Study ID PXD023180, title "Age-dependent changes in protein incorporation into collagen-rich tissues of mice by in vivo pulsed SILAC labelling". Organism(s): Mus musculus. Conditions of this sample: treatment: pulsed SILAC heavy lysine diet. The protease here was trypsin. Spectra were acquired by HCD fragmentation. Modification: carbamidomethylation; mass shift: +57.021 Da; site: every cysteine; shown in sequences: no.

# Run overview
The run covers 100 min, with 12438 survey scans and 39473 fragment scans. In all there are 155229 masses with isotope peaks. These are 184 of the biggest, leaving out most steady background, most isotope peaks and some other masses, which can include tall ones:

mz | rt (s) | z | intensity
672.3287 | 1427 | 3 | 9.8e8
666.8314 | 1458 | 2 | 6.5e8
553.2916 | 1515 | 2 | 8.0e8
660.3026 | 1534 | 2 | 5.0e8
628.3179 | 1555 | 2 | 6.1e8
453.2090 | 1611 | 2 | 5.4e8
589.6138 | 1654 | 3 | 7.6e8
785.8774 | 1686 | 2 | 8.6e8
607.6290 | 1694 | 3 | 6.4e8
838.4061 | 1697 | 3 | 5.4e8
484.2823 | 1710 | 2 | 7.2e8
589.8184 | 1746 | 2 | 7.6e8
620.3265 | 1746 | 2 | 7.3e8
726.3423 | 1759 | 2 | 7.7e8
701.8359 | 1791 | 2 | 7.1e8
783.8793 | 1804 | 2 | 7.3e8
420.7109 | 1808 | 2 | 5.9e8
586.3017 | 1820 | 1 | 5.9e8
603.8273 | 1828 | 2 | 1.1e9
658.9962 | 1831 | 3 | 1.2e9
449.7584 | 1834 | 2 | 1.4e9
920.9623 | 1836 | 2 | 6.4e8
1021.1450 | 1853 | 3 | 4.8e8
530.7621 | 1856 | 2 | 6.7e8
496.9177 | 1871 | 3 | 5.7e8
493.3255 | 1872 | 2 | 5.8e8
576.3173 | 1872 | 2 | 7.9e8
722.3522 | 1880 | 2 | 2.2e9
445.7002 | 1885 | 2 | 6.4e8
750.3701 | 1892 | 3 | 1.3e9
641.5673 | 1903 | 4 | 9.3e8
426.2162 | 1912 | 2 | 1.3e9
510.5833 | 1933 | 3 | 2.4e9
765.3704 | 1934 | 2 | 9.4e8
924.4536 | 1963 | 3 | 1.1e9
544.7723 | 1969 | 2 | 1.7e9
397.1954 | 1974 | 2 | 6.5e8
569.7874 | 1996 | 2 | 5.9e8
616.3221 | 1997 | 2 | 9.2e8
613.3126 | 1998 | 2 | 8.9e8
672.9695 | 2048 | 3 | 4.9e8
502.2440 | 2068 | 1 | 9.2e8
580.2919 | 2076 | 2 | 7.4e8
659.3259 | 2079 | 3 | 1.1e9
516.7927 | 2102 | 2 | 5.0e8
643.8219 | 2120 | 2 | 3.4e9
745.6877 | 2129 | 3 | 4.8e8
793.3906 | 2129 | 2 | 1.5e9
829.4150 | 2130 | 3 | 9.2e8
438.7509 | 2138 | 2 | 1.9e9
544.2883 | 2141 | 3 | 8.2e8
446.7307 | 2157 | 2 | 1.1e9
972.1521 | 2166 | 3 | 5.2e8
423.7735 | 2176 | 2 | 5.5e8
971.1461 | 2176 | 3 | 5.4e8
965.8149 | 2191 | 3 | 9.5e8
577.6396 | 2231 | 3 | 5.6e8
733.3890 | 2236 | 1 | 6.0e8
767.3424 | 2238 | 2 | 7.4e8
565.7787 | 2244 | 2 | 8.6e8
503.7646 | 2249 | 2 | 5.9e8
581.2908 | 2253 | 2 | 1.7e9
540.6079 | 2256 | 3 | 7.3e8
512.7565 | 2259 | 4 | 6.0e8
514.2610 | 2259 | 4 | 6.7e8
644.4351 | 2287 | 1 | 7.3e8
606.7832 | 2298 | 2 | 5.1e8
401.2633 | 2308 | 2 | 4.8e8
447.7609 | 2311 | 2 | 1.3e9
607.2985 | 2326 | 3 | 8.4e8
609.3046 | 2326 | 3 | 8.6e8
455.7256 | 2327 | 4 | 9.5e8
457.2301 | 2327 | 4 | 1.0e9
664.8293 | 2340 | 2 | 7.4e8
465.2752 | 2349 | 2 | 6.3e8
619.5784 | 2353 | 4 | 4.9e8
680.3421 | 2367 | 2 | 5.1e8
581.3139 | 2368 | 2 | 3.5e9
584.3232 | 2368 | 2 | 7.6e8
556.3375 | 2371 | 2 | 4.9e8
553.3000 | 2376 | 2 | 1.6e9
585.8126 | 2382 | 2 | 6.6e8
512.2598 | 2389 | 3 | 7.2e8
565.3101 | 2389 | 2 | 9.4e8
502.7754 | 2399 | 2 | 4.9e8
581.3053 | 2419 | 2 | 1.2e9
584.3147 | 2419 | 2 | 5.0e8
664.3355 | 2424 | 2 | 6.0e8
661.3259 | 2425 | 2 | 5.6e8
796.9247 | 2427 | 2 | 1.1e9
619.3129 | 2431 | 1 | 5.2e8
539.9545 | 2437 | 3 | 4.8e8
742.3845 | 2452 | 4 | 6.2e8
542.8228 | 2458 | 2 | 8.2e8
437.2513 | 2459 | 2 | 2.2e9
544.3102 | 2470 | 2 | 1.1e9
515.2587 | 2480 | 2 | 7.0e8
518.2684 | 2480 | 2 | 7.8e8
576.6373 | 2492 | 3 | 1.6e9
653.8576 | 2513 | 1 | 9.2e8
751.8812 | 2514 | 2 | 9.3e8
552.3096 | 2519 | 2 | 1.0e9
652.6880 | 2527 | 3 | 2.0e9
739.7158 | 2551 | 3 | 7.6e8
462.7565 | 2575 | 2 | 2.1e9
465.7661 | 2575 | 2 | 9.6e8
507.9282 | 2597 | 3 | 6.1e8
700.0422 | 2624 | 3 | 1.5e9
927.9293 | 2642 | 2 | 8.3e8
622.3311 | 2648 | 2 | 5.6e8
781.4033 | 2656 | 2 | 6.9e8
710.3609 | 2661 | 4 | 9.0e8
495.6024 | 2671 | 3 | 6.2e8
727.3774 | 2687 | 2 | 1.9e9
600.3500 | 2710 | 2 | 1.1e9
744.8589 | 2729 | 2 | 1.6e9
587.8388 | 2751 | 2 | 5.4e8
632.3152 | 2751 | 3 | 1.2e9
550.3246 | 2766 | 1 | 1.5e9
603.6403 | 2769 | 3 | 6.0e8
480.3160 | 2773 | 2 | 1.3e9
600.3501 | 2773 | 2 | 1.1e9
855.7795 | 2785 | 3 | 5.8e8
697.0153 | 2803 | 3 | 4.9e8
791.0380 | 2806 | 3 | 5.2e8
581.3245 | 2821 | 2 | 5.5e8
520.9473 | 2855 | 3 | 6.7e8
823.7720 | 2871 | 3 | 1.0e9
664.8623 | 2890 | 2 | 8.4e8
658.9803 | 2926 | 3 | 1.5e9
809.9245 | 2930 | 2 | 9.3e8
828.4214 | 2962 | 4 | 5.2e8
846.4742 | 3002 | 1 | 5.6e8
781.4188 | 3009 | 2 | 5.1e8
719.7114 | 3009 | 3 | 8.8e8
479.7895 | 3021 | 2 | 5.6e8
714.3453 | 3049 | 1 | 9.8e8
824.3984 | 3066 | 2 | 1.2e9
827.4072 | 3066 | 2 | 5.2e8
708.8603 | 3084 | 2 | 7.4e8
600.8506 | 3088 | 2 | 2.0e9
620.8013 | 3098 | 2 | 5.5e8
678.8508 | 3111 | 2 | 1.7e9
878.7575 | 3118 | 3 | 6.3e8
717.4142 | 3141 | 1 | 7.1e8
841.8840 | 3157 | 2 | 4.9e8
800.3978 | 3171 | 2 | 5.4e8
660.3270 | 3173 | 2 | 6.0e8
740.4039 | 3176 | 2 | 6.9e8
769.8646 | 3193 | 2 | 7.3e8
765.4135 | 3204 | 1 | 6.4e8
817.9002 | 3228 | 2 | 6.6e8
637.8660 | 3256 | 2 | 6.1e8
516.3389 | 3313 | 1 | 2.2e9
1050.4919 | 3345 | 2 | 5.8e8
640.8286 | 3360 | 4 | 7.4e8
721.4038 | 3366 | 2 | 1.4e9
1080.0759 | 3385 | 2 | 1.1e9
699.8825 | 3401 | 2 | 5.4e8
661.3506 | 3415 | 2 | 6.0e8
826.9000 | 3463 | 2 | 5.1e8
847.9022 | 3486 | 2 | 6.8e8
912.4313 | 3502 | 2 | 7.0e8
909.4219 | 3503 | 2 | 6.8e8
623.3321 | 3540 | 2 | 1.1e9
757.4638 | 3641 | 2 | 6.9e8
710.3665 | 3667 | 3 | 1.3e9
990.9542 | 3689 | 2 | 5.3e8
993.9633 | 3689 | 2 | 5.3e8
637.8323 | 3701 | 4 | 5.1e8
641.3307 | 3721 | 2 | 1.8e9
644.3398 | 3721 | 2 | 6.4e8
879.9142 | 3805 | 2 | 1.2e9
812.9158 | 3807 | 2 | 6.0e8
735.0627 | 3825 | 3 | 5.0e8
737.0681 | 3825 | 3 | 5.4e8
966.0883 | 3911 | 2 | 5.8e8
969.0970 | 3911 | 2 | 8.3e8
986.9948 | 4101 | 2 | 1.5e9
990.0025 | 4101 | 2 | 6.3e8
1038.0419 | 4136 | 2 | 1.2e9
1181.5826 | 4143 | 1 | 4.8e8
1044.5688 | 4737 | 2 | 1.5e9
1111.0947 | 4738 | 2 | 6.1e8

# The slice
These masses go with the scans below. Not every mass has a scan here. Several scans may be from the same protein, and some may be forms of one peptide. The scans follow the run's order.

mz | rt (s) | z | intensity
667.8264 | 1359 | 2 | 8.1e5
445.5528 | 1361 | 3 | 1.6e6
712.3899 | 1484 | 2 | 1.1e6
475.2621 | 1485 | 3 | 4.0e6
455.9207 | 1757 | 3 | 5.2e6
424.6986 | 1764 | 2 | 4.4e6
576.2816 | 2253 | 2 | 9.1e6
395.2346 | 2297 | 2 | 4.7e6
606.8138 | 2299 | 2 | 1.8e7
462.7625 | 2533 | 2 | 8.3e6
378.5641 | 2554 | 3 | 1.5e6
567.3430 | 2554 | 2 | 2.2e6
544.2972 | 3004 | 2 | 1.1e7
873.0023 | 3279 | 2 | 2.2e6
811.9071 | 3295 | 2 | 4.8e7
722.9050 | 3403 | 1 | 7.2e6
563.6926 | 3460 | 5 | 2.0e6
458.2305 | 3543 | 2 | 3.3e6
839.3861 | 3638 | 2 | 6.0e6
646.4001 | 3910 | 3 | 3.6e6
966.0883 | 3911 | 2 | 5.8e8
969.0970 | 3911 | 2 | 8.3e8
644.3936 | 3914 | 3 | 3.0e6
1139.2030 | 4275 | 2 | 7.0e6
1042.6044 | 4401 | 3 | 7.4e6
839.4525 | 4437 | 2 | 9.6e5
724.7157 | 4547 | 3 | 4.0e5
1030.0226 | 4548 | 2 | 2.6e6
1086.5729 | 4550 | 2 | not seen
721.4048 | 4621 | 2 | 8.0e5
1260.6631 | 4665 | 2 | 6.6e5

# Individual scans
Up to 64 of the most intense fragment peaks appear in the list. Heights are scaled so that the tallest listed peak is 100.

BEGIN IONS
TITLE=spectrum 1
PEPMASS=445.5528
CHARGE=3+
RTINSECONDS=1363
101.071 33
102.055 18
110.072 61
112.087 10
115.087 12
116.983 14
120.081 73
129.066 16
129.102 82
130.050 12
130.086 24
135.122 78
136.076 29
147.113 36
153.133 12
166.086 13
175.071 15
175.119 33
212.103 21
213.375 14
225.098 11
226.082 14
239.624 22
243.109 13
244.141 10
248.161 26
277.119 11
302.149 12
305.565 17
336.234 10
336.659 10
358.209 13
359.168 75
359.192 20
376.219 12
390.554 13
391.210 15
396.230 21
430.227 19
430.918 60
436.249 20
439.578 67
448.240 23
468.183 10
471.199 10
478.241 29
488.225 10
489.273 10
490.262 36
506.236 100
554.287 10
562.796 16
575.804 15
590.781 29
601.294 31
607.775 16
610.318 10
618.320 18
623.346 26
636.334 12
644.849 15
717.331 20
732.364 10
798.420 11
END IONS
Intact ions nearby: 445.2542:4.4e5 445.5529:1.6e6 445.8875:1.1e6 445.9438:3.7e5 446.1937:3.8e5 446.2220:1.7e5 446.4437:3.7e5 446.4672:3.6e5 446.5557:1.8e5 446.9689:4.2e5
Call: DSRFPNQNQTK
Match confidence: very strong
Source protein: Cytochrome c oxidase subunit 6B1 (Cox6b1, P56391)
Assignments: 101.071 -> immonium Q; 112.087 -> immonium R-NH3; 120.081 -> immonium F; 129.102 -> y1-H2O; 130.086 -> y1-NH3; 147.113 -> y1; 175.071 -> a2; 248.161 -> y2; 302.149 -> b5^2; 358.209 -> y3-H2O; 359.168 -> b3; 359.192 -> y3-NH3; 376.219 -> y3; 391.210 -> int SRF; 478.241 -> a4; 488.225 -> b4-H2O; 490.262 -> y4; 506.236 -> b4; 601.294 -> y5-NH3; 610.318 -> y10^2; 618.320 -> y5; 717.331 -> b6; 732.364 -> y6

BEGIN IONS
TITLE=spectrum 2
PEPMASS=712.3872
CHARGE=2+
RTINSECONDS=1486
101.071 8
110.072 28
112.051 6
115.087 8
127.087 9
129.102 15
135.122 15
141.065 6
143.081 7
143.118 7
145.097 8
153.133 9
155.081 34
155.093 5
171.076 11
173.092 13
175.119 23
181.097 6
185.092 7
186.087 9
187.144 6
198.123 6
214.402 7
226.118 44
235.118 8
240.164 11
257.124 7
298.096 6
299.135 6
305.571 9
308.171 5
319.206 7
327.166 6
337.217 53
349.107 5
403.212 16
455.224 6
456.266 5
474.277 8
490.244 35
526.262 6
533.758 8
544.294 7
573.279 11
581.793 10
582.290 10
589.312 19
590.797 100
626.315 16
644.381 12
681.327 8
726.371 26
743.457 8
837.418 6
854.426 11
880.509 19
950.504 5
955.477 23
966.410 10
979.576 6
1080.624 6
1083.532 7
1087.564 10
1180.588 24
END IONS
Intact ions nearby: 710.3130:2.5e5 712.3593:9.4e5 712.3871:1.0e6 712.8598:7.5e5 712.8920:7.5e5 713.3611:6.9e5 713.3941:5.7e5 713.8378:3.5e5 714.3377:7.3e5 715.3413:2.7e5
Call: ANGTTVHVGIHPSK(+6.02)
Match confidence: very strong
Source protein: Large ribosomal subunit protein uL24 (Rpl26, P61255)
Assignments: 110.072 -> immonium H; 135.122 -> y1-H2O; 153.133 -> y1; 186.087 -> b2; 240.164 -> y2; 308.171 -> int GIH; 319.206 -> y3-H2O; 337.217 -> y3; 456.266 -> y4-H2O; 474.277 -> y4; 526.262 -> b6-H2O; 644.381 -> y6; 681.327 -> b7; 743.457 -> y7; 837.418 -> b9; 880.509 -> y8; 950.504 -> b10; 979.576 -> y9; 1080.624 -> y10; 1087.564 -> b11

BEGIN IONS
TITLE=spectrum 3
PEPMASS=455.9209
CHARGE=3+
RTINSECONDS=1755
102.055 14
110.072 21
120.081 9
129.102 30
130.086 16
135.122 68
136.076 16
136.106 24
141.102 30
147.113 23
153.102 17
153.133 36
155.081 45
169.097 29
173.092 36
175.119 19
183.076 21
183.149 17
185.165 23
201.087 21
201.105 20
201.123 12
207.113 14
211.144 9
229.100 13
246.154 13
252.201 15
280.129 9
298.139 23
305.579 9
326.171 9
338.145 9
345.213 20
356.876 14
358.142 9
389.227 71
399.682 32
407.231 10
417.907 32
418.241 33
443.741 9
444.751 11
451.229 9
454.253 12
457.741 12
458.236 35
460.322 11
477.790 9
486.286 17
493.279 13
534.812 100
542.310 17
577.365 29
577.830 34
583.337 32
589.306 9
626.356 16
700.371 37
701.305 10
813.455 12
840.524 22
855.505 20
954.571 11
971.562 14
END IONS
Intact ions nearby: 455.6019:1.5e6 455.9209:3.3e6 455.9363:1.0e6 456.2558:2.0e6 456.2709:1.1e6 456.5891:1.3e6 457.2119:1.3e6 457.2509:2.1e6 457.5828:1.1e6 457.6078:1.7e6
Call: EAPPMEK(+6.02)PEVVK(+6.02)
Match confidence: very strong
Source protein: Small ribosomal subunit protein uS19 (Rps15, P62843)
Assignments: 102.055 -> a1; 135.122 -> y1-H2O; 136.106 -> y1-NH3; 153.133 -> y1; 173.092 -> a2; 183.076 -> b2-H2O; 201.087 -> b2; 252.201 -> y2; 280.129 -> b3-H2O; 298.139 -> b3; 326.171 -> int PEV; 356.876 -> y9^3; 358.142 -> int PME; 389.227 -> y10^3; 486.286 -> y8^2; 534.812 -> y9^2; 577.365 -> y5; 583.337 -> y10^2; 840.524 -> y7; 971.562 -> y8

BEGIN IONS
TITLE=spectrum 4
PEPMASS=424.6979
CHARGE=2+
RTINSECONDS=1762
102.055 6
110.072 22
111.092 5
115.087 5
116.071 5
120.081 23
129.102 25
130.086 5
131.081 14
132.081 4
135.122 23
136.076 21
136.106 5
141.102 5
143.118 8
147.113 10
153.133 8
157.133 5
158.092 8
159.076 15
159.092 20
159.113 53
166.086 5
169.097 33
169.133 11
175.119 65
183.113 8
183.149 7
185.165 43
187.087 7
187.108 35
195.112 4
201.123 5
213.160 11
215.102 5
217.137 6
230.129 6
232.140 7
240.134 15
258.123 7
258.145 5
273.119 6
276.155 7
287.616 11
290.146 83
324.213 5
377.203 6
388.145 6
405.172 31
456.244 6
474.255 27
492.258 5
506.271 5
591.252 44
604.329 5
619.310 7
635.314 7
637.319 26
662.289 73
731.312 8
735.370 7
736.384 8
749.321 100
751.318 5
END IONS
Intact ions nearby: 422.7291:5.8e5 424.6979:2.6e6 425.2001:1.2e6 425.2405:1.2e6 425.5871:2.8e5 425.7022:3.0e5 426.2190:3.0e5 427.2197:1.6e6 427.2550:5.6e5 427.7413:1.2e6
Call: VSAWDDR
Match confidence: very strong
Source protein: Cytochrome c oxidase subunit 6B1 (Cox6b1, P56391)
Assignments: 131.081 -> int SA-CO; 158.092 -> y1-NH3; 159.076 -> int SA; 159.092 -> immonium W; 159.113 -> a2; 169.097 -> b2-H2O; 175.119 -> y1; 187.108 -> b2; 230.129 -> int AW-CO; 240.134 -> b3-H2O; 258.123 -> int AW; 258.145 -> b3; 273.119 -> y2-NH3; 287.616 -> y4-NH3^2; 290.146 -> y2; 388.145 -> y3-NH3; 405.172 -> y3; 591.252 -> y4; 662.289 -> y5; 731.312 -> y6-H2O; 749.321 -> y6

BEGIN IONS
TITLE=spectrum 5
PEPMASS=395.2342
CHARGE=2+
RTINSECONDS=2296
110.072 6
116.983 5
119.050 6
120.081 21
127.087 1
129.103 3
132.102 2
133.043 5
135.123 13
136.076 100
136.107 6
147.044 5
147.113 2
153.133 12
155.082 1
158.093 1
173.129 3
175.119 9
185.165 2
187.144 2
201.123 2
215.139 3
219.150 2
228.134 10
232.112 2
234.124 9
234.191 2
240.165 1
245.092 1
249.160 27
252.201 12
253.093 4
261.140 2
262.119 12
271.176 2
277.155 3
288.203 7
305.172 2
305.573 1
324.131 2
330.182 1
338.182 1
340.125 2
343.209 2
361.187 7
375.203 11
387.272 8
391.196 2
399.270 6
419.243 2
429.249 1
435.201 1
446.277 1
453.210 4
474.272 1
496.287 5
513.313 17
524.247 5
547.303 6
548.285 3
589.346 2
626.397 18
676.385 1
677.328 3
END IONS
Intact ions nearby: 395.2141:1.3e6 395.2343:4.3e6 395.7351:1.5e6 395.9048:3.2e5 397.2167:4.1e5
Call: TVHEGLK(+6.02)
Match confidence: very weak
Source protein: Scm-like with four MBT domains protein 1 (Sfmbt1, Q9JMD1), if the peptide is right
Assignments: 110.072 -> immonium H; 135.123 -> y1-H2O; 136.107 -> y1-NH3; 153.133 -> y1; 173.129 -> a2; 201.123 -> b2; 338.182 -> b3; 524.247 -> b5; 589.346 -> y5

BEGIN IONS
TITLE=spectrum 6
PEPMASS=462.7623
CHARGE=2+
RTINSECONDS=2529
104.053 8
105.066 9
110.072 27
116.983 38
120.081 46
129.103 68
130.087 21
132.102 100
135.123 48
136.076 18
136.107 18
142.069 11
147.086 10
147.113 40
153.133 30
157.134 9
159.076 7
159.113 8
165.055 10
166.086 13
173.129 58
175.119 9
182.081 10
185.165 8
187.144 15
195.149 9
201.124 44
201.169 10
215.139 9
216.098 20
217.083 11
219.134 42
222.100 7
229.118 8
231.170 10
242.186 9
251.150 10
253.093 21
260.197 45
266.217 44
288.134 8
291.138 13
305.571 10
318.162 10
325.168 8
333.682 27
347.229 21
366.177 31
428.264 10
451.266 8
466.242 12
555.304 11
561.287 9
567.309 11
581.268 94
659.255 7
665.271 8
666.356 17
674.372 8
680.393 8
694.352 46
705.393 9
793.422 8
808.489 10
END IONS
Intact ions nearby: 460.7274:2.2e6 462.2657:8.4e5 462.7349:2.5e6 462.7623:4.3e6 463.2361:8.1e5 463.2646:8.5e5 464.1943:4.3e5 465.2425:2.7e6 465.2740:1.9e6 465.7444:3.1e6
Call: SQIHDIVL
Match confidence: strong
Source protein: Heat shock cognate 71 kDa protein (Hspa8, P63017)
Assignments: 110.072 -> immonium H; 132.102 -> y1; 216.098 -> b2; 231.170 -> y2; 291.138 -> b5^2; 366.177 -> int IHD; 466.242 -> b4; 581.268 -> b5; 666.356 -> a6; 694.352 -> b6; 793.422 -> b7

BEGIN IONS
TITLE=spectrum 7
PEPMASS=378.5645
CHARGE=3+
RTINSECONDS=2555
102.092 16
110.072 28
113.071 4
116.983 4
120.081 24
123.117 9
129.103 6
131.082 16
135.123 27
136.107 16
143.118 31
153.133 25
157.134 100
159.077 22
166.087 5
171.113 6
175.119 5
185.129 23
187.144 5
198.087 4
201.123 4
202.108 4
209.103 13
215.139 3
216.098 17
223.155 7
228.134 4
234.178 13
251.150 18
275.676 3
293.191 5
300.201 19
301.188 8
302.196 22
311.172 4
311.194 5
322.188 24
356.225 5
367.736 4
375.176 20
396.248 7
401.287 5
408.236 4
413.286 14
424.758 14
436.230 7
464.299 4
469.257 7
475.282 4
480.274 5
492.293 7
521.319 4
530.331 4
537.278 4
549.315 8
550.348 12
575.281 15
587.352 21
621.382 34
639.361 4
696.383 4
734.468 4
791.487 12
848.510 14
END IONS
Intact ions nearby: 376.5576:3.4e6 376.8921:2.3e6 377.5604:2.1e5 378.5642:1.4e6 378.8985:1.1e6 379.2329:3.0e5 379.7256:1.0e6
Call: ALTGGIAHLFK(+6.02)
Match confidence: very strong
Source protein: Dihydrolipoyl dehydrogenase, mitochondrial (Dld, O08749)
Assignments: 110.072 -> immonium H; 120.081 -> immonium F; 131.082 -> int TG-CO; 135.123 -> y1-H2O; 136.107 -> y1-NH3; 143.118 -> int GI-CO; 153.133 -> y1; 157.134 -> a2; 159.077 -> int TG; 171.113 -> int GI; 185.129 -> b2; 187.144 -> int LT-CO; 198.087 -> int TGG-H2O; 209.103 -> int AH; 215.139 -> int LT; 216.098 -> int TGG; 223.155 -> int HL-CO; 228.134 -> int GGI; 251.150 -> int HL; 275.676 -> y4^2; 300.201 -> y2; 311.194 -> y5^2; 322.188 -> int IAH; 367.736 -> y6^2; 396.248 -> y7^2; 413.286 -> y3; 424.758 -> y8^2; 469.257 -> int AHLF; 475.282 -> y9^2; 550.348 -> y4; 621.382 -> y5; 734.468 -> y6; 791.487 -> y7; 848.510 -> y8

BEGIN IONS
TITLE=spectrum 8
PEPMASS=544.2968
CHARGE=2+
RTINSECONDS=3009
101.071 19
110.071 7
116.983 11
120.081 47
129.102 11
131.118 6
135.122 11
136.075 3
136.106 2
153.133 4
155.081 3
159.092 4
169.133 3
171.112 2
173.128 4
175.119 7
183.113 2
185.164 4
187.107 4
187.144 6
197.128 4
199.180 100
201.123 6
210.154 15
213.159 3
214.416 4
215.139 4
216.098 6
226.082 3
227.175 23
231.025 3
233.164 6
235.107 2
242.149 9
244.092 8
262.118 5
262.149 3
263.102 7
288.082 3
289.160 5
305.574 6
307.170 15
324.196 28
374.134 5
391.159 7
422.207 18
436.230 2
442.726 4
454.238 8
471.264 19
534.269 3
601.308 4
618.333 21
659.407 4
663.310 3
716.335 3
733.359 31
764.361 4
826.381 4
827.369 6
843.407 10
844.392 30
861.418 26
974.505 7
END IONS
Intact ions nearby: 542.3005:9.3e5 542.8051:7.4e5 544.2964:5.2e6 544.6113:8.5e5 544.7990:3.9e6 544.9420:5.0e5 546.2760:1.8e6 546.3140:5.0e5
Call: LLQDFFNGK(+6.02)
Match confidence: very strong
Source protein: Heat shock cognate 71 kDa protein (Hspa8, P63017) (or a close relative)
Assignments: 101.071 -> immonium Q; 120.081 -> immonium F; 135.122 -> y1-H2O; 136.106 -> y1-NH3; 153.133 -> y1; 199.180 -> a2; 210.154 -> y2; 216.098 -> int QD-CO; 227.175 -> b2; 235.107 -> int DF-CO; 242.149 -> int LQ; 244.092 -> int QD; 262.118 -> int FN; 263.102 -> int DF; 307.170 -> y3-NH3; 324.196 -> y3; 391.159 -> int QDF; 422.207 -> y7-H2O^2; 454.238 -> y4-NH3; 471.264 -> y4; 601.308 -> y5-NH3; 618.333 -> y5; 716.335 -> y6-NH3; 733.359 -> y6; 843.407 -> y7-H2O; 844.392 -> y7-NH3; 861.418 -> y7; 974.505 -> y8

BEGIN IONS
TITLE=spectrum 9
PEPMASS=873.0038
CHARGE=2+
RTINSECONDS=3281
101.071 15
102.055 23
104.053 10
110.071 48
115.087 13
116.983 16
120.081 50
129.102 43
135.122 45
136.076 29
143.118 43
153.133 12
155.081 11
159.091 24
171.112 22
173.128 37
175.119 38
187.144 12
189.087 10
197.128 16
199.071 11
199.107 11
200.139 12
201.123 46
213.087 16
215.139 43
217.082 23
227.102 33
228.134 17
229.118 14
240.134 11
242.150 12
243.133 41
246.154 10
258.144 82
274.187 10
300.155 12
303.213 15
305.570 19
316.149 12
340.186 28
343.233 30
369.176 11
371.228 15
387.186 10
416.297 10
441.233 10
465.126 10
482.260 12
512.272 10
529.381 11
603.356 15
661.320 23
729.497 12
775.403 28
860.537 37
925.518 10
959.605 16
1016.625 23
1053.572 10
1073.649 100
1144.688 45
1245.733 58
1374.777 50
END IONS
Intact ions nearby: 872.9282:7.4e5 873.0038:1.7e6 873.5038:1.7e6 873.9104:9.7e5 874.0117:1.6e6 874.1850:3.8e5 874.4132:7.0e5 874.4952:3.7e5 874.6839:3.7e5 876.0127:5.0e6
Call: SLGIETAGGVMTVLIKR
Match confidence: strong
Also possible: SLGLETAGGVMTVLIKR, very weak
Leucine and isoleucine cannot be told apart here.
Source protein: Heat shock cognate 71 kDa protein (Hspa8, P63017) (or a close relative)
Assignments for the first candidate: 102.055 -> immonium E; 104.053 -> immonium M; 143.118 -> int LG-CO; 171.112 -> int LG; 173.128 -> a2; 175.119 -> y1; 201.123 -> b2; 215.139 -> int IE-CO; 240.134 -> b3-H2O; 243.133 -> int IE; 258.144 -> b3; 300.155 -> int GIE; 303.213 -> y2; 343.233 -> a4; 371.228 -> b4; 416.297 -> y3; 482.260 -> b5-H2O; 529.381 -> y4; 729.497 -> y6; 860.537 -> y7; 959.605 -> y8; 1016.625 -> y9; 1073.649 -> y10; 1144.688 -> y11; 1245.733 -> y12; 1374.777 -> y13

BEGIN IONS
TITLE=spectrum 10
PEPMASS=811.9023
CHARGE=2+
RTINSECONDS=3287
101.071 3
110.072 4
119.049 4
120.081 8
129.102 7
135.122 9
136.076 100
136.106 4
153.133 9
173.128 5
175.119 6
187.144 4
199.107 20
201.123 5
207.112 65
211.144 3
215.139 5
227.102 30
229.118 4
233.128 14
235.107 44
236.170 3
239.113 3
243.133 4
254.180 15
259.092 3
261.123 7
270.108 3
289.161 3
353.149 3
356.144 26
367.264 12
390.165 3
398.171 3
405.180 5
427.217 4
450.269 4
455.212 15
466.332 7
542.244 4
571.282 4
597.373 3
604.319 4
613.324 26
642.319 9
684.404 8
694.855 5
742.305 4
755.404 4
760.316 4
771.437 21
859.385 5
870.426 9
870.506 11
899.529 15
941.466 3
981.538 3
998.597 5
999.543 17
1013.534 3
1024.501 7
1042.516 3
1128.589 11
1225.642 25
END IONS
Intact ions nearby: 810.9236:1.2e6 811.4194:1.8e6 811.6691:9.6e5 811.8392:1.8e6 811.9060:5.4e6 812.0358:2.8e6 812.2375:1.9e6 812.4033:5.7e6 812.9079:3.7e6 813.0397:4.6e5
Call: SFYPEEVSSMVLTK(+6.02)
Match confidence: strong
Source protein: Heat shock cognate 71 kDa protein (Hspa8, P63017)
Assignments: 120.081 -> immonium F; 135.122 -> y1-H2O; 136.076 -> immonium Y; 136.106 -> y1-NH3; 153.133 -> y1; 187.144 -> int LT-CO; 199.107 -> int PE-CO; 201.123 -> int EV-CO; 207.112 -> a2; 215.139 -> int LT; 227.102 -> int PE; 229.118 -> int EV; 233.128 -> int YP-CO; 235.107 -> b2; 236.170 -> y2-H2O; 254.180 -> y2; 259.092 -> int EE; 261.123 -> int YP; 356.144 -> int PEE; 367.264 -> y3; 390.165 -> int YPE; 398.171 -> b3; 405.180 -> int VSSM; 455.212 -> int PEEV; 466.332 -> y4; 542.244 -> int PEEVS; 597.373 -> y5; 604.319 -> y11-H2O^2; 613.324 -> y11^2; 684.404 -> y6; 694.855 -> y12^2; 771.437 -> y7; 870.506 -> y8; 981.538 -> y9-H2O; 999.543 -> y9; 1128.589 -> y10; 1225.642 -> y11

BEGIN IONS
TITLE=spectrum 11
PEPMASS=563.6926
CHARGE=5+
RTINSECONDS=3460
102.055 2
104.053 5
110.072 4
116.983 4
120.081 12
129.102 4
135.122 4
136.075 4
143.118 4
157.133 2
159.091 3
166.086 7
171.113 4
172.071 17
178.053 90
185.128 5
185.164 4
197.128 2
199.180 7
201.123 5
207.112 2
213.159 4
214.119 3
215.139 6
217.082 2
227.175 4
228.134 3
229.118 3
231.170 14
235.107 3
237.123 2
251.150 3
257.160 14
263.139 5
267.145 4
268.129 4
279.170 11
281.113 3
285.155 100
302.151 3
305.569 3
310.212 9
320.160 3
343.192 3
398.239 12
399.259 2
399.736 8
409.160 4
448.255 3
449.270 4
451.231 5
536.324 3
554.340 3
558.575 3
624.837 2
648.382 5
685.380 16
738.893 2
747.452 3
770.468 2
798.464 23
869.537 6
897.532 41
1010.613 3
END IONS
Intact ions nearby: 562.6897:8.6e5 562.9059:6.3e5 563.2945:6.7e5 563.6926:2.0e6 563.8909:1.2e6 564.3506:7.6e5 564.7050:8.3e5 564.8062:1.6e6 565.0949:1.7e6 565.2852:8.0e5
Call: no peptide assigned

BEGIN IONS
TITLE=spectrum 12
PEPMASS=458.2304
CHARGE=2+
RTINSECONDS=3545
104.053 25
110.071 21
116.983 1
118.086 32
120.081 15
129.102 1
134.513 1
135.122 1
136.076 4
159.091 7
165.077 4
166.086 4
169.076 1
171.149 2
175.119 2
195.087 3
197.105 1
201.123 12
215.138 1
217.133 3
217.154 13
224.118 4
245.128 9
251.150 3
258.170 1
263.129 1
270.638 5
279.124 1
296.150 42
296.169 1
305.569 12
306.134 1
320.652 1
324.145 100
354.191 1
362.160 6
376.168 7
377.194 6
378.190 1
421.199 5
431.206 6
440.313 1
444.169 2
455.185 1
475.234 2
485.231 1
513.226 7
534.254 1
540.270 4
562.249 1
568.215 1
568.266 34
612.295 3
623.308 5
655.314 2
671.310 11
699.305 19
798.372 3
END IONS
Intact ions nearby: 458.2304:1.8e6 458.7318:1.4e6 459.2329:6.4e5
Call: HWPFMVV
Match confidence: strong
Source protein: Heat shock cognate 71 kDa protein (Hspa8, P63017)
Assignments: 104.053 -> immonium M; 110.071 -> immonium H; 118.086 -> y1; 120.081 -> immonium F; 159.091 -> immonium W; 217.133 -> int PF-CO; 217.154 -> y2; 245.128 -> int PF; 296.150 -> a2; 306.134 -> b2-H2O; 324.145 -> b2; 376.168 -> int PFM; 421.199 -> b3; 431.206 -> int WPF; 475.234 -> int PFMV; 540.270 -> a4; 562.249 -> int WPFM; 568.266 -> b4; 671.310 -> a5; 699.305 -> b5; 798.372 -> b6

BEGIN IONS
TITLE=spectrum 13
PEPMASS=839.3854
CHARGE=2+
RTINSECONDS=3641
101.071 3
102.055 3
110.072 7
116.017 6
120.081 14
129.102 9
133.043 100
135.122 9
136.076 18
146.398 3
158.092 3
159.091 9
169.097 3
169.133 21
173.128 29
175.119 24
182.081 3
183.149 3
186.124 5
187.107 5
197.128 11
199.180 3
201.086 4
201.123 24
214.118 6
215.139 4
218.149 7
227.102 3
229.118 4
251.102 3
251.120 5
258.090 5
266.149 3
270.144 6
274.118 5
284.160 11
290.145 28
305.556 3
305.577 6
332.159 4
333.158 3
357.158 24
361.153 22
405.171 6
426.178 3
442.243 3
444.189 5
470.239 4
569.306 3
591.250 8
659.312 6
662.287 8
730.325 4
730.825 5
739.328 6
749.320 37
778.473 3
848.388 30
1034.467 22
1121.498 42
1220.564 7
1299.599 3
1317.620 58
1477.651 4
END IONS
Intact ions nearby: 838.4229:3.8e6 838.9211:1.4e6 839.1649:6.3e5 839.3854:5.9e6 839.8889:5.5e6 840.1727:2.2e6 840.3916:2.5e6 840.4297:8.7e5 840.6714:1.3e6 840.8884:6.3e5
Relative to scan 4, the neutral mass is about 829.38 Da heavier. Shared peaks include scan 4's y1, y2, y3, y4, y5 and y6.
Call: SLCPVSWVSAWDDR
Match confidence: very strong
Source protein: Cytochrome c oxidase subunit 6B1 (Cox6b1, P56391)
Assignments: 133.043 -> immonium C(cam); 158.092 -> y1-NH3; 159.091 -> immonium W; 169.097 -> int VS-H2O; 169.133 -> int PV-CO; 173.128 -> a2; 175.119 -> y1; 187.107 -> int VS; 197.128 -> int PV; 201.123 -> b2; 258.090 -> int CP; 266.149 -> int PVS-H2O; 274.118 -> int SW; 284.160 -> int PVS; 290.145 -> y2; 333.158 -> a3; 357.158 -> int CPV; 361.153 -> b3; 405.171 -> y3; 444.189 -> int CPVS; 470.239 -> int LCPV; 569.306 -> int PVSWV; 591.250 -> y4; 659.312 -> y11^2; 662.287 -> y5; 730.325 -> y12-H2O^2; 730.825 -> y12-H2O^2 13C; 739.328 -> y12^2; 749.320 -> y6; 848.388 -> y7; 1034.467 -> y8; 1121.498 -> y9; 1220.564 -> y10; 1299.599 -> y11-H2O; 1317.620 -> y11; 1477.651 -> y12

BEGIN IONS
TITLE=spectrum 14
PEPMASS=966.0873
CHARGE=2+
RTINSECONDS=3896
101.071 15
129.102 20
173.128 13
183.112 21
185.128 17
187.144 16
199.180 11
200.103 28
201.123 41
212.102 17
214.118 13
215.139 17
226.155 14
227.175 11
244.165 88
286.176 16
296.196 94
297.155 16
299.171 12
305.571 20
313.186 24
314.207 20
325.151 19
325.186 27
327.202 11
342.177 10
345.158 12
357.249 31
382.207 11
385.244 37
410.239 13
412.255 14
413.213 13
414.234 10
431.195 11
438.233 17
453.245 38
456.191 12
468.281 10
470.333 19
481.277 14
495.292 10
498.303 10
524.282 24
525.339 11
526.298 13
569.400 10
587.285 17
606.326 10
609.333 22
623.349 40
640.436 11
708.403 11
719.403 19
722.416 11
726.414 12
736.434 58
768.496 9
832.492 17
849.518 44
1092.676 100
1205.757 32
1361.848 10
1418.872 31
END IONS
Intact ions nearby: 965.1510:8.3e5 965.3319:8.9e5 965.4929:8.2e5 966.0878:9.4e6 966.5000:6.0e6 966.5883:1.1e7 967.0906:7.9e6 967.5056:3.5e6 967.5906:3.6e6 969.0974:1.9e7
Call: VTIAQGGVLPNIQAVLLPK
Match confidence: very strong
Source protein: Histone H2AX (H2ax, P27661) (or a close relative)
Assignments: 101.071 -> immonium Q; 129.102 -> y1-H2O; 173.128 -> a2; 183.112 -> b2-H2O; 185.128 -> int IA; 187.144 -> int TI-CO; 199.180 -> int LL-CO; 200.103 -> int AQ; 201.123 -> b2; 212.102 -> int PN; 214.118 -> int GGV; 215.139 -> int TI; 226.155 -> y2-H2O; 227.175 -> int LL; 244.165 -> y2; 286.176 -> int TIA; 296.196 -> b3-H2O; 299.171 -> int QAV; 313.186 -> int IAQ; 314.207 -> b3; 325.186 -> int LPN; 327.202 -> int GGVL; 342.177 -> int QGGV; 357.249 -> y3; 385.244 -> b4; 412.255 -> int IQAV; 414.234 -> int TIAQ; 453.245 -> int PNIQ; 470.333 -> y4; 495.292 -> b5-H2O; 524.282 -> int PNIQA; 569.400 -> y5; 609.333 -> b7-H2O; 623.349 -> int PNIQAV; 640.436 -> y6; 708.403 -> b8-H2O; 726.414 -> b8; 768.496 -> y7; 1092.676 -> y10; 1205.757 -> y11; 1361.848 -> y13; 1418.872 -> y14

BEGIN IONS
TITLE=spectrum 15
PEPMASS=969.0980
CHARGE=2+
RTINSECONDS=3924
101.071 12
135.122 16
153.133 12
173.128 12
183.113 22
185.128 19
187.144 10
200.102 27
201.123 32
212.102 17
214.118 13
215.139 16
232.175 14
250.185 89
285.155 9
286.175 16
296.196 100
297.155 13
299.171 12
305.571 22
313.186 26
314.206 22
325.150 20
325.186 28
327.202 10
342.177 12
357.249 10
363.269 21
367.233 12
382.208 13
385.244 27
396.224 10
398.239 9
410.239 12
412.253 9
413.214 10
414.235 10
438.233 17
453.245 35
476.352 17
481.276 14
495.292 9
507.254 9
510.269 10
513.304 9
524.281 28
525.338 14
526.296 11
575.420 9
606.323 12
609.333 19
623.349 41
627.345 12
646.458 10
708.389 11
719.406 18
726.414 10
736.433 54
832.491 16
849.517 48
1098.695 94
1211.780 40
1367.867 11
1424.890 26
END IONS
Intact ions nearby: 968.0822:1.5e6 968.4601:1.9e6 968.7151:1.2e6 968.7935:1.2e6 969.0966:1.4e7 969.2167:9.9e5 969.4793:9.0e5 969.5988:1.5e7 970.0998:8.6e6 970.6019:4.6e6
Against scan 14, this peptide measures about 6.02 Da heavier. Recurring here: scan 14's b2, b3, b4 and b8. Moved by the same mass: scan 14's y2 to 250.185, y3 to 363.269, y4 to 476.352, y5 to 575.420, y6 to 646.458.
Call: VTIAQGGVLPNIQAVLLPK(+6.02)
Match confidence: very strong
Source protein: Histone H2AX (H2ax, P27661) (or a close relative)
Assignments: 101.071 -> immonium Q; 135.122 -> y1-H2O; 153.133 -> y1; 173.128 -> a2; 183.113 -> b2-H2O; 185.128 -> int IA; 187.144 -> int TI-CO; 200.102 -> int AQ; 201.123 -> b2; 212.102 -> int PN; 214.118 -> int GGV; 215.139 -> int TI; 232.175 -> y2-H2O; 250.185 -> y2; 286.175 -> int TIA; 296.196 -> b3-H2O; 299.171 -> int QAV; 313.186 -> int IAQ; 314.206 -> b3; 325.186 -> int LPN; 327.202 -> int GGVL; 342.177 -> int QGGV; 357.249 -> a4; 363.269 -> y3; 367.233 -> b4-H2O; 385.244 -> b4; 412.253 -> int IQAV; 414.235 -> int TIAQ; 453.245 -> int PNIQ; 476.352 -> y4; 495.292 -> b5-H2O; 513.304 -> b5; 524.281 -> int PNIQA; 575.420 -> y5; 609.333 -> b7-H2O; 623.349 -> int PNIQAV; 627.345 -> b7; 646.458 -> y6; 726.414 -> b8; 1098.695 -> y10; 1211.780 -> y11; 1367.867 -> y13; 1424.890 -> y14

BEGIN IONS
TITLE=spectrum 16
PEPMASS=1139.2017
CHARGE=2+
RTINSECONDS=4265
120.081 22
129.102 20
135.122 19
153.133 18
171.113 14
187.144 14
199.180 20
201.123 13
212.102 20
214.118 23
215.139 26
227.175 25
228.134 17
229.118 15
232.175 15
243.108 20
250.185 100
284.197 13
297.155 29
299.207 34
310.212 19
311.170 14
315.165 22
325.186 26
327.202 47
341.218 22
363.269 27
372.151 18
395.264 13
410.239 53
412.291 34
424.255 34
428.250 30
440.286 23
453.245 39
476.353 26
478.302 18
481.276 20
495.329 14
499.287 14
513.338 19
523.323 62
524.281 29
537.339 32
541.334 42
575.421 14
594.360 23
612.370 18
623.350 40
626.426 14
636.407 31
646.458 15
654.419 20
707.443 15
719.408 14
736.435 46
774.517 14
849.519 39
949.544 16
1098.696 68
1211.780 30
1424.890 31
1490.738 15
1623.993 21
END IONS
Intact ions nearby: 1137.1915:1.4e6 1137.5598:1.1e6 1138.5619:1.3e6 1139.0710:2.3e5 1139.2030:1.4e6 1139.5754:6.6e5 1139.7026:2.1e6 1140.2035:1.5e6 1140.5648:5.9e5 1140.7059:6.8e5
Against scan 15, this peptide measures about 340.21 Da heavier. The peaks in common include that scan's y2, y3, y4, y5, y6, y10, y11 and y14. Shifted by that mass: scan 15's b2 to 541.334 (b6 here), b3 to 654.419 (b7 here).
Call: LLGGVTIAQGGVLPNIQAVLLPK(+6.02)
Match confidence: very strong
Source protein: Histone H2AX (H2ax, P27661) (or a close relative)
Assignments: 135.122 -> y1-H2O; 153.133 -> y1; 199.180 -> a2; 214.118 -> int GGV; 227.175 -> b2; 228.134 -> int LGG; 232.175 -> y2-H2O; 243.108 -> int QGG; 250.185 -> y2; 284.197 -> b3; 310.212 -> int VLP; 315.165 -> int GGVT; 325.186 -> int LPN; 327.202 -> int LGGV; 341.218 -> b4; 363.269 -> y3; 412.291 -> a5; 424.255 -> int VLPN; 440.286 -> b5; 453.245 -> int PNIQ; 476.353 -> y4; 513.338 -> a6; 523.323 -> b6-H2O; 524.281 -> int PNIQA; 541.334 -> b6; 575.421 -> y5; 623.350 -> int PNIQAV; 626.426 -> a7; 636.407 -> b7-H2O; 646.458 -> y6; 654.419 -> b7; 707.443 -> b8-H2O; 774.517 -> y7; 949.544 -> b11-H2O; 1098.696 -> y10; 1211.780 -> y11; 1424.890 -> y14; 1623.993 -> y16

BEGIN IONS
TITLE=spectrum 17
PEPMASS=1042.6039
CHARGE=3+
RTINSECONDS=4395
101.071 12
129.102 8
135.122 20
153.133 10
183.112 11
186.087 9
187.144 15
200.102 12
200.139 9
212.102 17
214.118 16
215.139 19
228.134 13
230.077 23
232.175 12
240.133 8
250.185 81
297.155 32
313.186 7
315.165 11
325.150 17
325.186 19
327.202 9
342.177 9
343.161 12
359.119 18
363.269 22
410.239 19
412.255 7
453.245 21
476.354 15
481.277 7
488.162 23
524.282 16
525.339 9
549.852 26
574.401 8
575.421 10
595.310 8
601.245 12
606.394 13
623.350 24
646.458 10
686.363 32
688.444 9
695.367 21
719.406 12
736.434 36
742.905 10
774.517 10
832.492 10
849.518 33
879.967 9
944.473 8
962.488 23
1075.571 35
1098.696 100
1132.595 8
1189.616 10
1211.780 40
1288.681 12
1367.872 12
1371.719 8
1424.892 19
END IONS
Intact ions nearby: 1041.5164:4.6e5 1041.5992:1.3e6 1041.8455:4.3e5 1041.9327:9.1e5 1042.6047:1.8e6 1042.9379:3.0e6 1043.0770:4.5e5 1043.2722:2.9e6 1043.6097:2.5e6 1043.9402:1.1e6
Relative to scan 16, this peptide measures about 848.40 Da heavier. The peaks in common include scan 16's y3, y4, y5, y6, y7, y10, y11 and y14. Shifted by that mass: scan 16's b2 to 1075.571 (b9 here), b3 to 1132.595 (b10 here), b4 to 1189.616 (b11 here), b5 to 1288.681 (b12 here).
Call: NDEELNK(+6.02)LLGGVTIAQGGVLPNIQAVLLPK(+6.02)
Match confidence: very strong
Source protein: Histone H2AX (H2ax, P27661) (or a close relative)
Assignments: 101.071 -> immonium Q; 135.122 -> y1-H2O; 153.133 -> y1; 186.087 -> int QG; 187.144 -> int TI-CO; 200.102 -> int AQ; 200.139 -> int LN-CO; 212.102 -> int PN; 214.118 -> int GGV; 215.139 -> int TI; 228.134 -> int LN; 230.077 -> b2; 232.175 -> y2-H2O; 250.185 -> y2; 313.186 -> int IAQ; 315.165 -> int GGVT; 325.186 -> int LPN; 327.202 -> int LGGV; 342.177 -> int QGGV; 359.119 -> b3; 363.269 -> y3; 412.255 -> int IQAV; 453.245 -> int PNIQ; 476.354 -> y4; 488.162 -> b4; 524.282 -> int PNIQA; 549.852 -> y10^2; 575.421 -> y5; 595.310 -> b11^2; 601.245 -> b5; 606.394 -> y11^2; 623.350 -> int PNIQAV; 646.458 -> y6; 686.363 -> b13-H2O^2; 695.367 -> b13^2; 742.905 -> b14-H2O^2; 774.517 -> y7; 879.967 -> b17^2; 944.473 -> b8-H2O; 962.488 -> b8; 1075.571 -> b9; 1098.696 -> y10; 1132.595 -> b10; 1189.616 -> b11; 1211.780 -> y11; 1288.681 -> b12; 1367.872 -> y13; 1371.719 -> b13-H2O; 1424.892 -> y14

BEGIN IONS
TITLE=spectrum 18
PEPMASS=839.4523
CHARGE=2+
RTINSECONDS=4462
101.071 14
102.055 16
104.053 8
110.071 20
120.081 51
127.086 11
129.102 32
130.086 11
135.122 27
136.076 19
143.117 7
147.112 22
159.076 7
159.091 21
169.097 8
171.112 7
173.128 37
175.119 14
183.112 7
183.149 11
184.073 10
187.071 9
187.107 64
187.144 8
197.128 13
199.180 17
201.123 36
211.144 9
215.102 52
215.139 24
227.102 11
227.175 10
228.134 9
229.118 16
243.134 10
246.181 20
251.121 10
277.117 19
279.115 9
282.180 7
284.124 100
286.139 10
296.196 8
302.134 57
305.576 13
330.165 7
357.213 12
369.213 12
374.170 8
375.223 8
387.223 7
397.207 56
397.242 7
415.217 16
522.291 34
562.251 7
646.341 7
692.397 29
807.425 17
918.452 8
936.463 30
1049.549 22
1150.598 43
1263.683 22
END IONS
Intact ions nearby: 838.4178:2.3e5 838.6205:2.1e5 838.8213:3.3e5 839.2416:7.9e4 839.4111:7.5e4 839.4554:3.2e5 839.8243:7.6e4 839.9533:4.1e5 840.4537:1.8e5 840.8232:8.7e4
Call: DVSILTIEDGIFEVK
Match confidence: very strong
Source protein: Heat shock cognate 71 kDa protein (Hspa8, P63017) (or a close relative)
Assignments: 102.055 -> immonium E; 120.081 -> immonium F; 129.102 -> y1-H2O; 130.086 -> y1-NH3; 143.117 -> int GI-CO; 147.112 -> y1; 171.112 -> int GI; 173.128 -> int SI-CO; 183.112 -> int SI-H2O; 187.107 -> a2; 187.144 -> int LT-CO; 197.128 -> int LT-H2O; 199.180 -> int IL-CO; 201.123 -> int SI; 215.102 -> b2; 215.139 -> int LT; 227.175 -> int IL; 229.118 -> int EV; 243.134 -> int IE; 246.181 -> y2; 277.117 -> int FE; 284.124 -> b3-H2O; 286.139 -> int DGI; 302.134 -> b3; 357.213 -> y3-H2O; 375.223 -> y3; 387.223 -> a4; 397.207 -> b4-H2O; 415.217 -> b4; 522.291 -> y4; 692.397 -> y6; 807.425 -> y7; 918.452 -> y8-H2O; 936.463 -> y8; 1049.549 -> y9; 1150.598 -> y10; 1263.683 -> y11

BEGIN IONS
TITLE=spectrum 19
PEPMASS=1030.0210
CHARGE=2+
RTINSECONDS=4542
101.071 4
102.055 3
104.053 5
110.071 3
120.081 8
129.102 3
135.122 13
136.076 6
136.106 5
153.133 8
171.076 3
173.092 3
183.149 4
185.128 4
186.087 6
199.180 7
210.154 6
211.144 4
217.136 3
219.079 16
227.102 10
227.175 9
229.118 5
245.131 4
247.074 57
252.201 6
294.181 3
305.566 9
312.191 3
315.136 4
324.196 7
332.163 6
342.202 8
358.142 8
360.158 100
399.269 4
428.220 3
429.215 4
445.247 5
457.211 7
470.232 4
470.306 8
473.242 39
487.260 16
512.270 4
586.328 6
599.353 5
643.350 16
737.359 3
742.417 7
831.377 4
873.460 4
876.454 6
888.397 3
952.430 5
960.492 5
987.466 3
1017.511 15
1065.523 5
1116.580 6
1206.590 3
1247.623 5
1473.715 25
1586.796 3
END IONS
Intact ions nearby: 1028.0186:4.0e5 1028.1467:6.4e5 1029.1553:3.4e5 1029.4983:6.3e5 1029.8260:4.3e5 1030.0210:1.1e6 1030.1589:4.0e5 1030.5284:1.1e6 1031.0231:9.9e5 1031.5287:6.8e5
Call: DMIILPEMVGSMVGVYNGK(+6.02)
Match confidence: very strong
Source protein: Small ribosomal subunit protein uS19 (Rps15, P62843)
Assignments: 102.055 -> immonium E; 104.053 -> immonium M; 135.122 -> y1-H2O; 136.076 -> immonium Y; 136.106 -> y1-NH3; 153.133 -> y1; 183.149 -> int LP-CO; 199.180 -> int II-CO; 210.154 -> y2; 211.144 -> int LP; 217.136 -> int MI-CO; 219.079 -> a2; 227.102 -> int PE; 227.175 -> int II; 245.131 -> int MI; 247.074 -> b2; 324.196 -> y3; 332.163 -> a3; 358.142 -> int PEM; 360.158 -> b3; 445.247 -> a4; 457.211 -> int PEMV; 470.232 -> y4-NH3; 473.242 -> b4; 487.260 -> y4; 586.328 -> b5; 643.350 -> y6; 737.359 -> y14^2; 742.417 -> y7; 873.460 -> y8; 960.492 -> y9; 1017.511 -> y10; 1116.580 -> y11; 1247.623 -> y12; 1473.715 -> b14; 1586.796 -> y15

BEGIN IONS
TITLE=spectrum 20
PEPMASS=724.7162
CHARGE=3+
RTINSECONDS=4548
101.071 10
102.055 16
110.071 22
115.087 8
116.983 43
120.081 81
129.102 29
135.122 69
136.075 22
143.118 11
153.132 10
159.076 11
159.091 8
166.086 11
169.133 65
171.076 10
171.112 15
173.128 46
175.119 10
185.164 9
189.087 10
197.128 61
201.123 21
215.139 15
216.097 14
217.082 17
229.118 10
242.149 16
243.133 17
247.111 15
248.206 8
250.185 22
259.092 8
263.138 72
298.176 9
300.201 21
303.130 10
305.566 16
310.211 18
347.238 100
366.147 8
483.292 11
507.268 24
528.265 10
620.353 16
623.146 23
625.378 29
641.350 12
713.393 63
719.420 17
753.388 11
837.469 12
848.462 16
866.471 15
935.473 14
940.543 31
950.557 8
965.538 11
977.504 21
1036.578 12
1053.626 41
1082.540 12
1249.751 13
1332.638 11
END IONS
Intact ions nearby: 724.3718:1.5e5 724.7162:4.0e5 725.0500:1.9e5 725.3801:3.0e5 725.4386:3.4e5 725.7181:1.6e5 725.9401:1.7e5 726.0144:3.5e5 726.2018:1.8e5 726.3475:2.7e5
Call: TDVNK(+6.02)IEEFLEEVLCPPK(+6.02)
Match confidence: very strong
Source protein: Chloride intracellular channel protein 4 (Clic4, Q9QYB1)
Assignments: 102.055 -> immonium E; 120.081 -> immonium F; 135.122 -> y1-H2O; 153.132 -> y1; 189.087 -> a2; 217.082 -> b2; 250.185 -> y2; 347.238 -> y3; 507.268 -> y4; 620.353 -> y5; 719.420 -> y6; 848.462 -> y7; 935.473 -> b8; 977.504 -> y8; 1082.540 -> b9

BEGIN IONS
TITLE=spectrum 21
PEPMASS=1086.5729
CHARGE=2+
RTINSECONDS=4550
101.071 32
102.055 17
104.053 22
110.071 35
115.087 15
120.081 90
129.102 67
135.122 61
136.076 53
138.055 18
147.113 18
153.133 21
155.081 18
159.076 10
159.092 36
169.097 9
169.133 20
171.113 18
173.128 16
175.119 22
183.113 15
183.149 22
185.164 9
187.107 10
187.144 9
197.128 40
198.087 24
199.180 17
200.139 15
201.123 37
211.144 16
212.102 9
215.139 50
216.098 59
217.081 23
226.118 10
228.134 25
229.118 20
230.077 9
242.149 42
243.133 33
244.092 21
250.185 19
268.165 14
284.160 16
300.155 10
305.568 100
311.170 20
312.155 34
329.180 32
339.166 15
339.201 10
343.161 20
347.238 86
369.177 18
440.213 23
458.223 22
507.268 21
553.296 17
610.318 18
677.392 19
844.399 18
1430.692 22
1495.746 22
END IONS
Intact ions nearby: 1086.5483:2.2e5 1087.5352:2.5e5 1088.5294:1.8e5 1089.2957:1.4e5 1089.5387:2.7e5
Call: TDVNK(+6.02)IEEFLEEVLCPPK(+6.02)
Match confidence: weak
Source protein: Chloride intracellular channel protein 4 (Clic4, Q9QYB1), if the peptide is right
Assignments: 102.055 -> immonium E; 120.081 -> immonium F; 135.122 -> y1-H2O; 153.133 -> y1; 217.081 -> b2; 250.185 -> y2; 347.238 -> y3; 507.268 -> y4; 677.392 -> b6; 1495.746 -> y12

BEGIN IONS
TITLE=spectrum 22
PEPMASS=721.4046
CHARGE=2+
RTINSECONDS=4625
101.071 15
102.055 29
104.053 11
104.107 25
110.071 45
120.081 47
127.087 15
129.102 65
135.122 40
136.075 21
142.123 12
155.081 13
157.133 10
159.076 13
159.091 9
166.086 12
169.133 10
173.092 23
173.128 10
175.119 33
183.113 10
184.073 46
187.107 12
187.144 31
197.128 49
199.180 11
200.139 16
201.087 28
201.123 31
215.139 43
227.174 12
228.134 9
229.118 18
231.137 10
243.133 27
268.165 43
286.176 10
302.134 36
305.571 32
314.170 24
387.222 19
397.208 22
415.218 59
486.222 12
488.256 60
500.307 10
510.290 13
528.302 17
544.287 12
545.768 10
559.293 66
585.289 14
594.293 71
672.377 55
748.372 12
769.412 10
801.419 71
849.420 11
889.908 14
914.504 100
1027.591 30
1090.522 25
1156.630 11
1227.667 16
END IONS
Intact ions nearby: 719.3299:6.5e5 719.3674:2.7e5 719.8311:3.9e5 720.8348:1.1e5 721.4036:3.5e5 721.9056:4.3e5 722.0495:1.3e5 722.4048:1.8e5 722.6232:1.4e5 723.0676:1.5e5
Call: LTAEILELAGNAAR
Match confidence: very strong
Source protein: Histone H2AX (H2ax, P27661) (or a close relative)
Assignments: 102.055 -> immonium E; 155.081 -> int TA-H2O; 173.092 -> int TA; 175.119 -> y1; 187.144 -> a2; 197.128 -> b2-H2O; 199.180 -> int IL-CO; 201.087 -> int AE; 215.139 -> b2; 227.174 -> int IL; 243.133 -> int EI; 268.165 -> b3-H2O; 286.176 -> b3; 302.134 -> int TAE; 314.170 -> int AEI; 387.222 -> a4; 397.208 -> b4-H2O; 415.218 -> b4; 488.256 -> y5; 500.307 -> a5; 510.290 -> b5-H2O; 528.302 -> b5; 559.293 -> y6; 672.377 -> y7; 801.419 -> y8; 914.504 -> y9; 1027.591 -> y10; 1156.630 -> y11; 1227.667 -> y12

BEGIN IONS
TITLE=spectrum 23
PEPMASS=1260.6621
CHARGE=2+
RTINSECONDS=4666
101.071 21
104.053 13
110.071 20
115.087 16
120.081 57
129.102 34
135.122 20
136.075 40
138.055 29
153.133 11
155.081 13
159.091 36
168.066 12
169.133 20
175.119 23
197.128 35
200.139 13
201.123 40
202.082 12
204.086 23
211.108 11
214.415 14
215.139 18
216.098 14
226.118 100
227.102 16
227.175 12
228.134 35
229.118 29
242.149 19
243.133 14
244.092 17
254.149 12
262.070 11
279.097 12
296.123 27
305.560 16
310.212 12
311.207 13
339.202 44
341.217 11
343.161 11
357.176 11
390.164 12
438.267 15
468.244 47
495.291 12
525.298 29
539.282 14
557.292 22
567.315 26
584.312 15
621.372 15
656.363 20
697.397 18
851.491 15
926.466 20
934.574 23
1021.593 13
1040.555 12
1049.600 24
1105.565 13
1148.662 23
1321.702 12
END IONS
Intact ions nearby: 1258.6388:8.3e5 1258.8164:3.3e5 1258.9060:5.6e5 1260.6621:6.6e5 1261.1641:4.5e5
Call: GVPQIEVTFDIDANGILNVSAVDK(+6.02)
Match confidence: moderate
Source protein: Heat shock cognate 71 kDa protein (Hspa8, P63017), if the peptide is right
Assignments: 101.071 -> immonium Q; 120.081 -> immonium F; 129.102 -> a2; 135.122 -> y1-H2O; 153.133 -> y1; 254.149 -> b3; 438.267 -> y4; 495.291 -> b5; 525.298 -> y5; 851.491 -> y8; 1021.593 -> y10; 1321.702 -> y13

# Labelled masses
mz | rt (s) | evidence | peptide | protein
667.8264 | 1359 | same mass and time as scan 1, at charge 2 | DSRFPNQNQTK | Cox6b1
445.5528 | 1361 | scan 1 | DSRFPNQNQTK | Cox6b1
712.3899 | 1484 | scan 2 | ANGTTVHVGIHPSK(+6.02) | Rpl26
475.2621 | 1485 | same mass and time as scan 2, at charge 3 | ANGTTVHVGIHPSK(+6.02) | Rpl26
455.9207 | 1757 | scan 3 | EAPPMEK(+6.02)PEVVK(+6.02) | Rps15
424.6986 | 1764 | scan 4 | VSAWDDR | Cox6b1
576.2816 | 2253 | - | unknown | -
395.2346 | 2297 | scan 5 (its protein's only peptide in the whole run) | TVHEGLK(+6.02) (only a guess) | Sfmbt1, if the peptide is right (rests on one peptide)
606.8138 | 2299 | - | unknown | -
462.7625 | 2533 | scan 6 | SQIHDIVL | Hspa8
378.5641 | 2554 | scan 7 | ALTGGIAHLFK(+6.02) | Dld
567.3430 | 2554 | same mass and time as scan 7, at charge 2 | ALTGGIAHLFK(+6.02) | Dld
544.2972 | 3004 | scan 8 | LLQDFFNGK(+6.02) | Hspa8 (or a close relative)
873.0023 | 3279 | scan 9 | SLGIETAGGVMTVLIKR | Hspa8 (or a close relative)
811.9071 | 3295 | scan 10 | SFYPEEVSSMVLTK(+6.02) | Hspa8
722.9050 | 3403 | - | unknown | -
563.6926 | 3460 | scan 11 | unknown | -
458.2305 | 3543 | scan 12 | HWPFMVV | Hspa8
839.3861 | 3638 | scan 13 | SLCPVSWVSAWDDR | Cox6b1
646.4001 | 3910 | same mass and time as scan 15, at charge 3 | VTIAQGGVLPNIQAVLLPK(+6.02) | H2ax (or a close relative)
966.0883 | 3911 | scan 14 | VTIAQGGVLPNIQAVLLPK | H2ax (or a close relative)
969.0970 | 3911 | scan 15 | VTIAQGGVLPNIQAVLLPK(+6.02) | H2ax (or a close relative)
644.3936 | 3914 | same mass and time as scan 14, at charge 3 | VTIAQGGVLPNIQAVLLPK | H2ax (or a close relative)
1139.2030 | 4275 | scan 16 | LLGGVTIAQGGVLPNIQAVLLPK(+6.02) | H2ax (or a close relative)
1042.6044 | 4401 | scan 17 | NDEELNK(+6.02)LLGGVTIAQGGVLPNIQAVLLPK(+6.02) | H2ax (or a close relative)
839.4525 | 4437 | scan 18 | DVSILTIEDGIFEVK | Hspa8 (or a close relative)
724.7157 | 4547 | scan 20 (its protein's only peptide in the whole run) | TDVNK(+6.02)IEEFLEEVLCPPK(+6.02) | Clic4 (rests on one peptide)
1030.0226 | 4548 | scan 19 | DMIILPEMVGSMVGVYNGK(+6.02) | Rps15
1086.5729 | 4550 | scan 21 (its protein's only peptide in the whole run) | TDVNK(+6.02)IEEFLEEVLCPPK(+6.02) (only a guess) | Clic4, if the peptide is right (rests on one peptide)
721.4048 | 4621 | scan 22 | LTAEILELAGNAAR | H2ax (or a close relative)
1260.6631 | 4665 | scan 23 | GVPQIEVTFDIDANGILNVSAVDK(+6.02) (uncertain) | Hspa8, if the peptide is right

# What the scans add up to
- Scans 1, 4 and 13: 3 peptides of Cytochrome c oxidase subunit 6B1 (Cox6b1, P56391). These scans cover residues 18-28 and 63-76 of its 86 residues.
- Scans 3 and 19: 2 peptides of Small ribosomal subunit protein uS19 (Rps15, P62843). These scans cover residues 66-77 and 82-100 of its 145 residues.
- Scans 6, 8, 9, 10, 12 and 18: 6 peptides of Heat shock cognate 71 kDa protein (Hspa8, P63017). These scans cover residues 89-95, 113-126, 206-220, 329-336, 349-357 and 400-416 of its 646 residues. 3 of the peptides could also come from a close relative. Scan 23 may belong here too.
- Scans 14, 15, 16, 17 and 22: 4 peptides of Histone H2AX (H2ax, P27661). These scans cover residues 59-72 and 90-119 of its 143 residues. Each could also come from a close relative.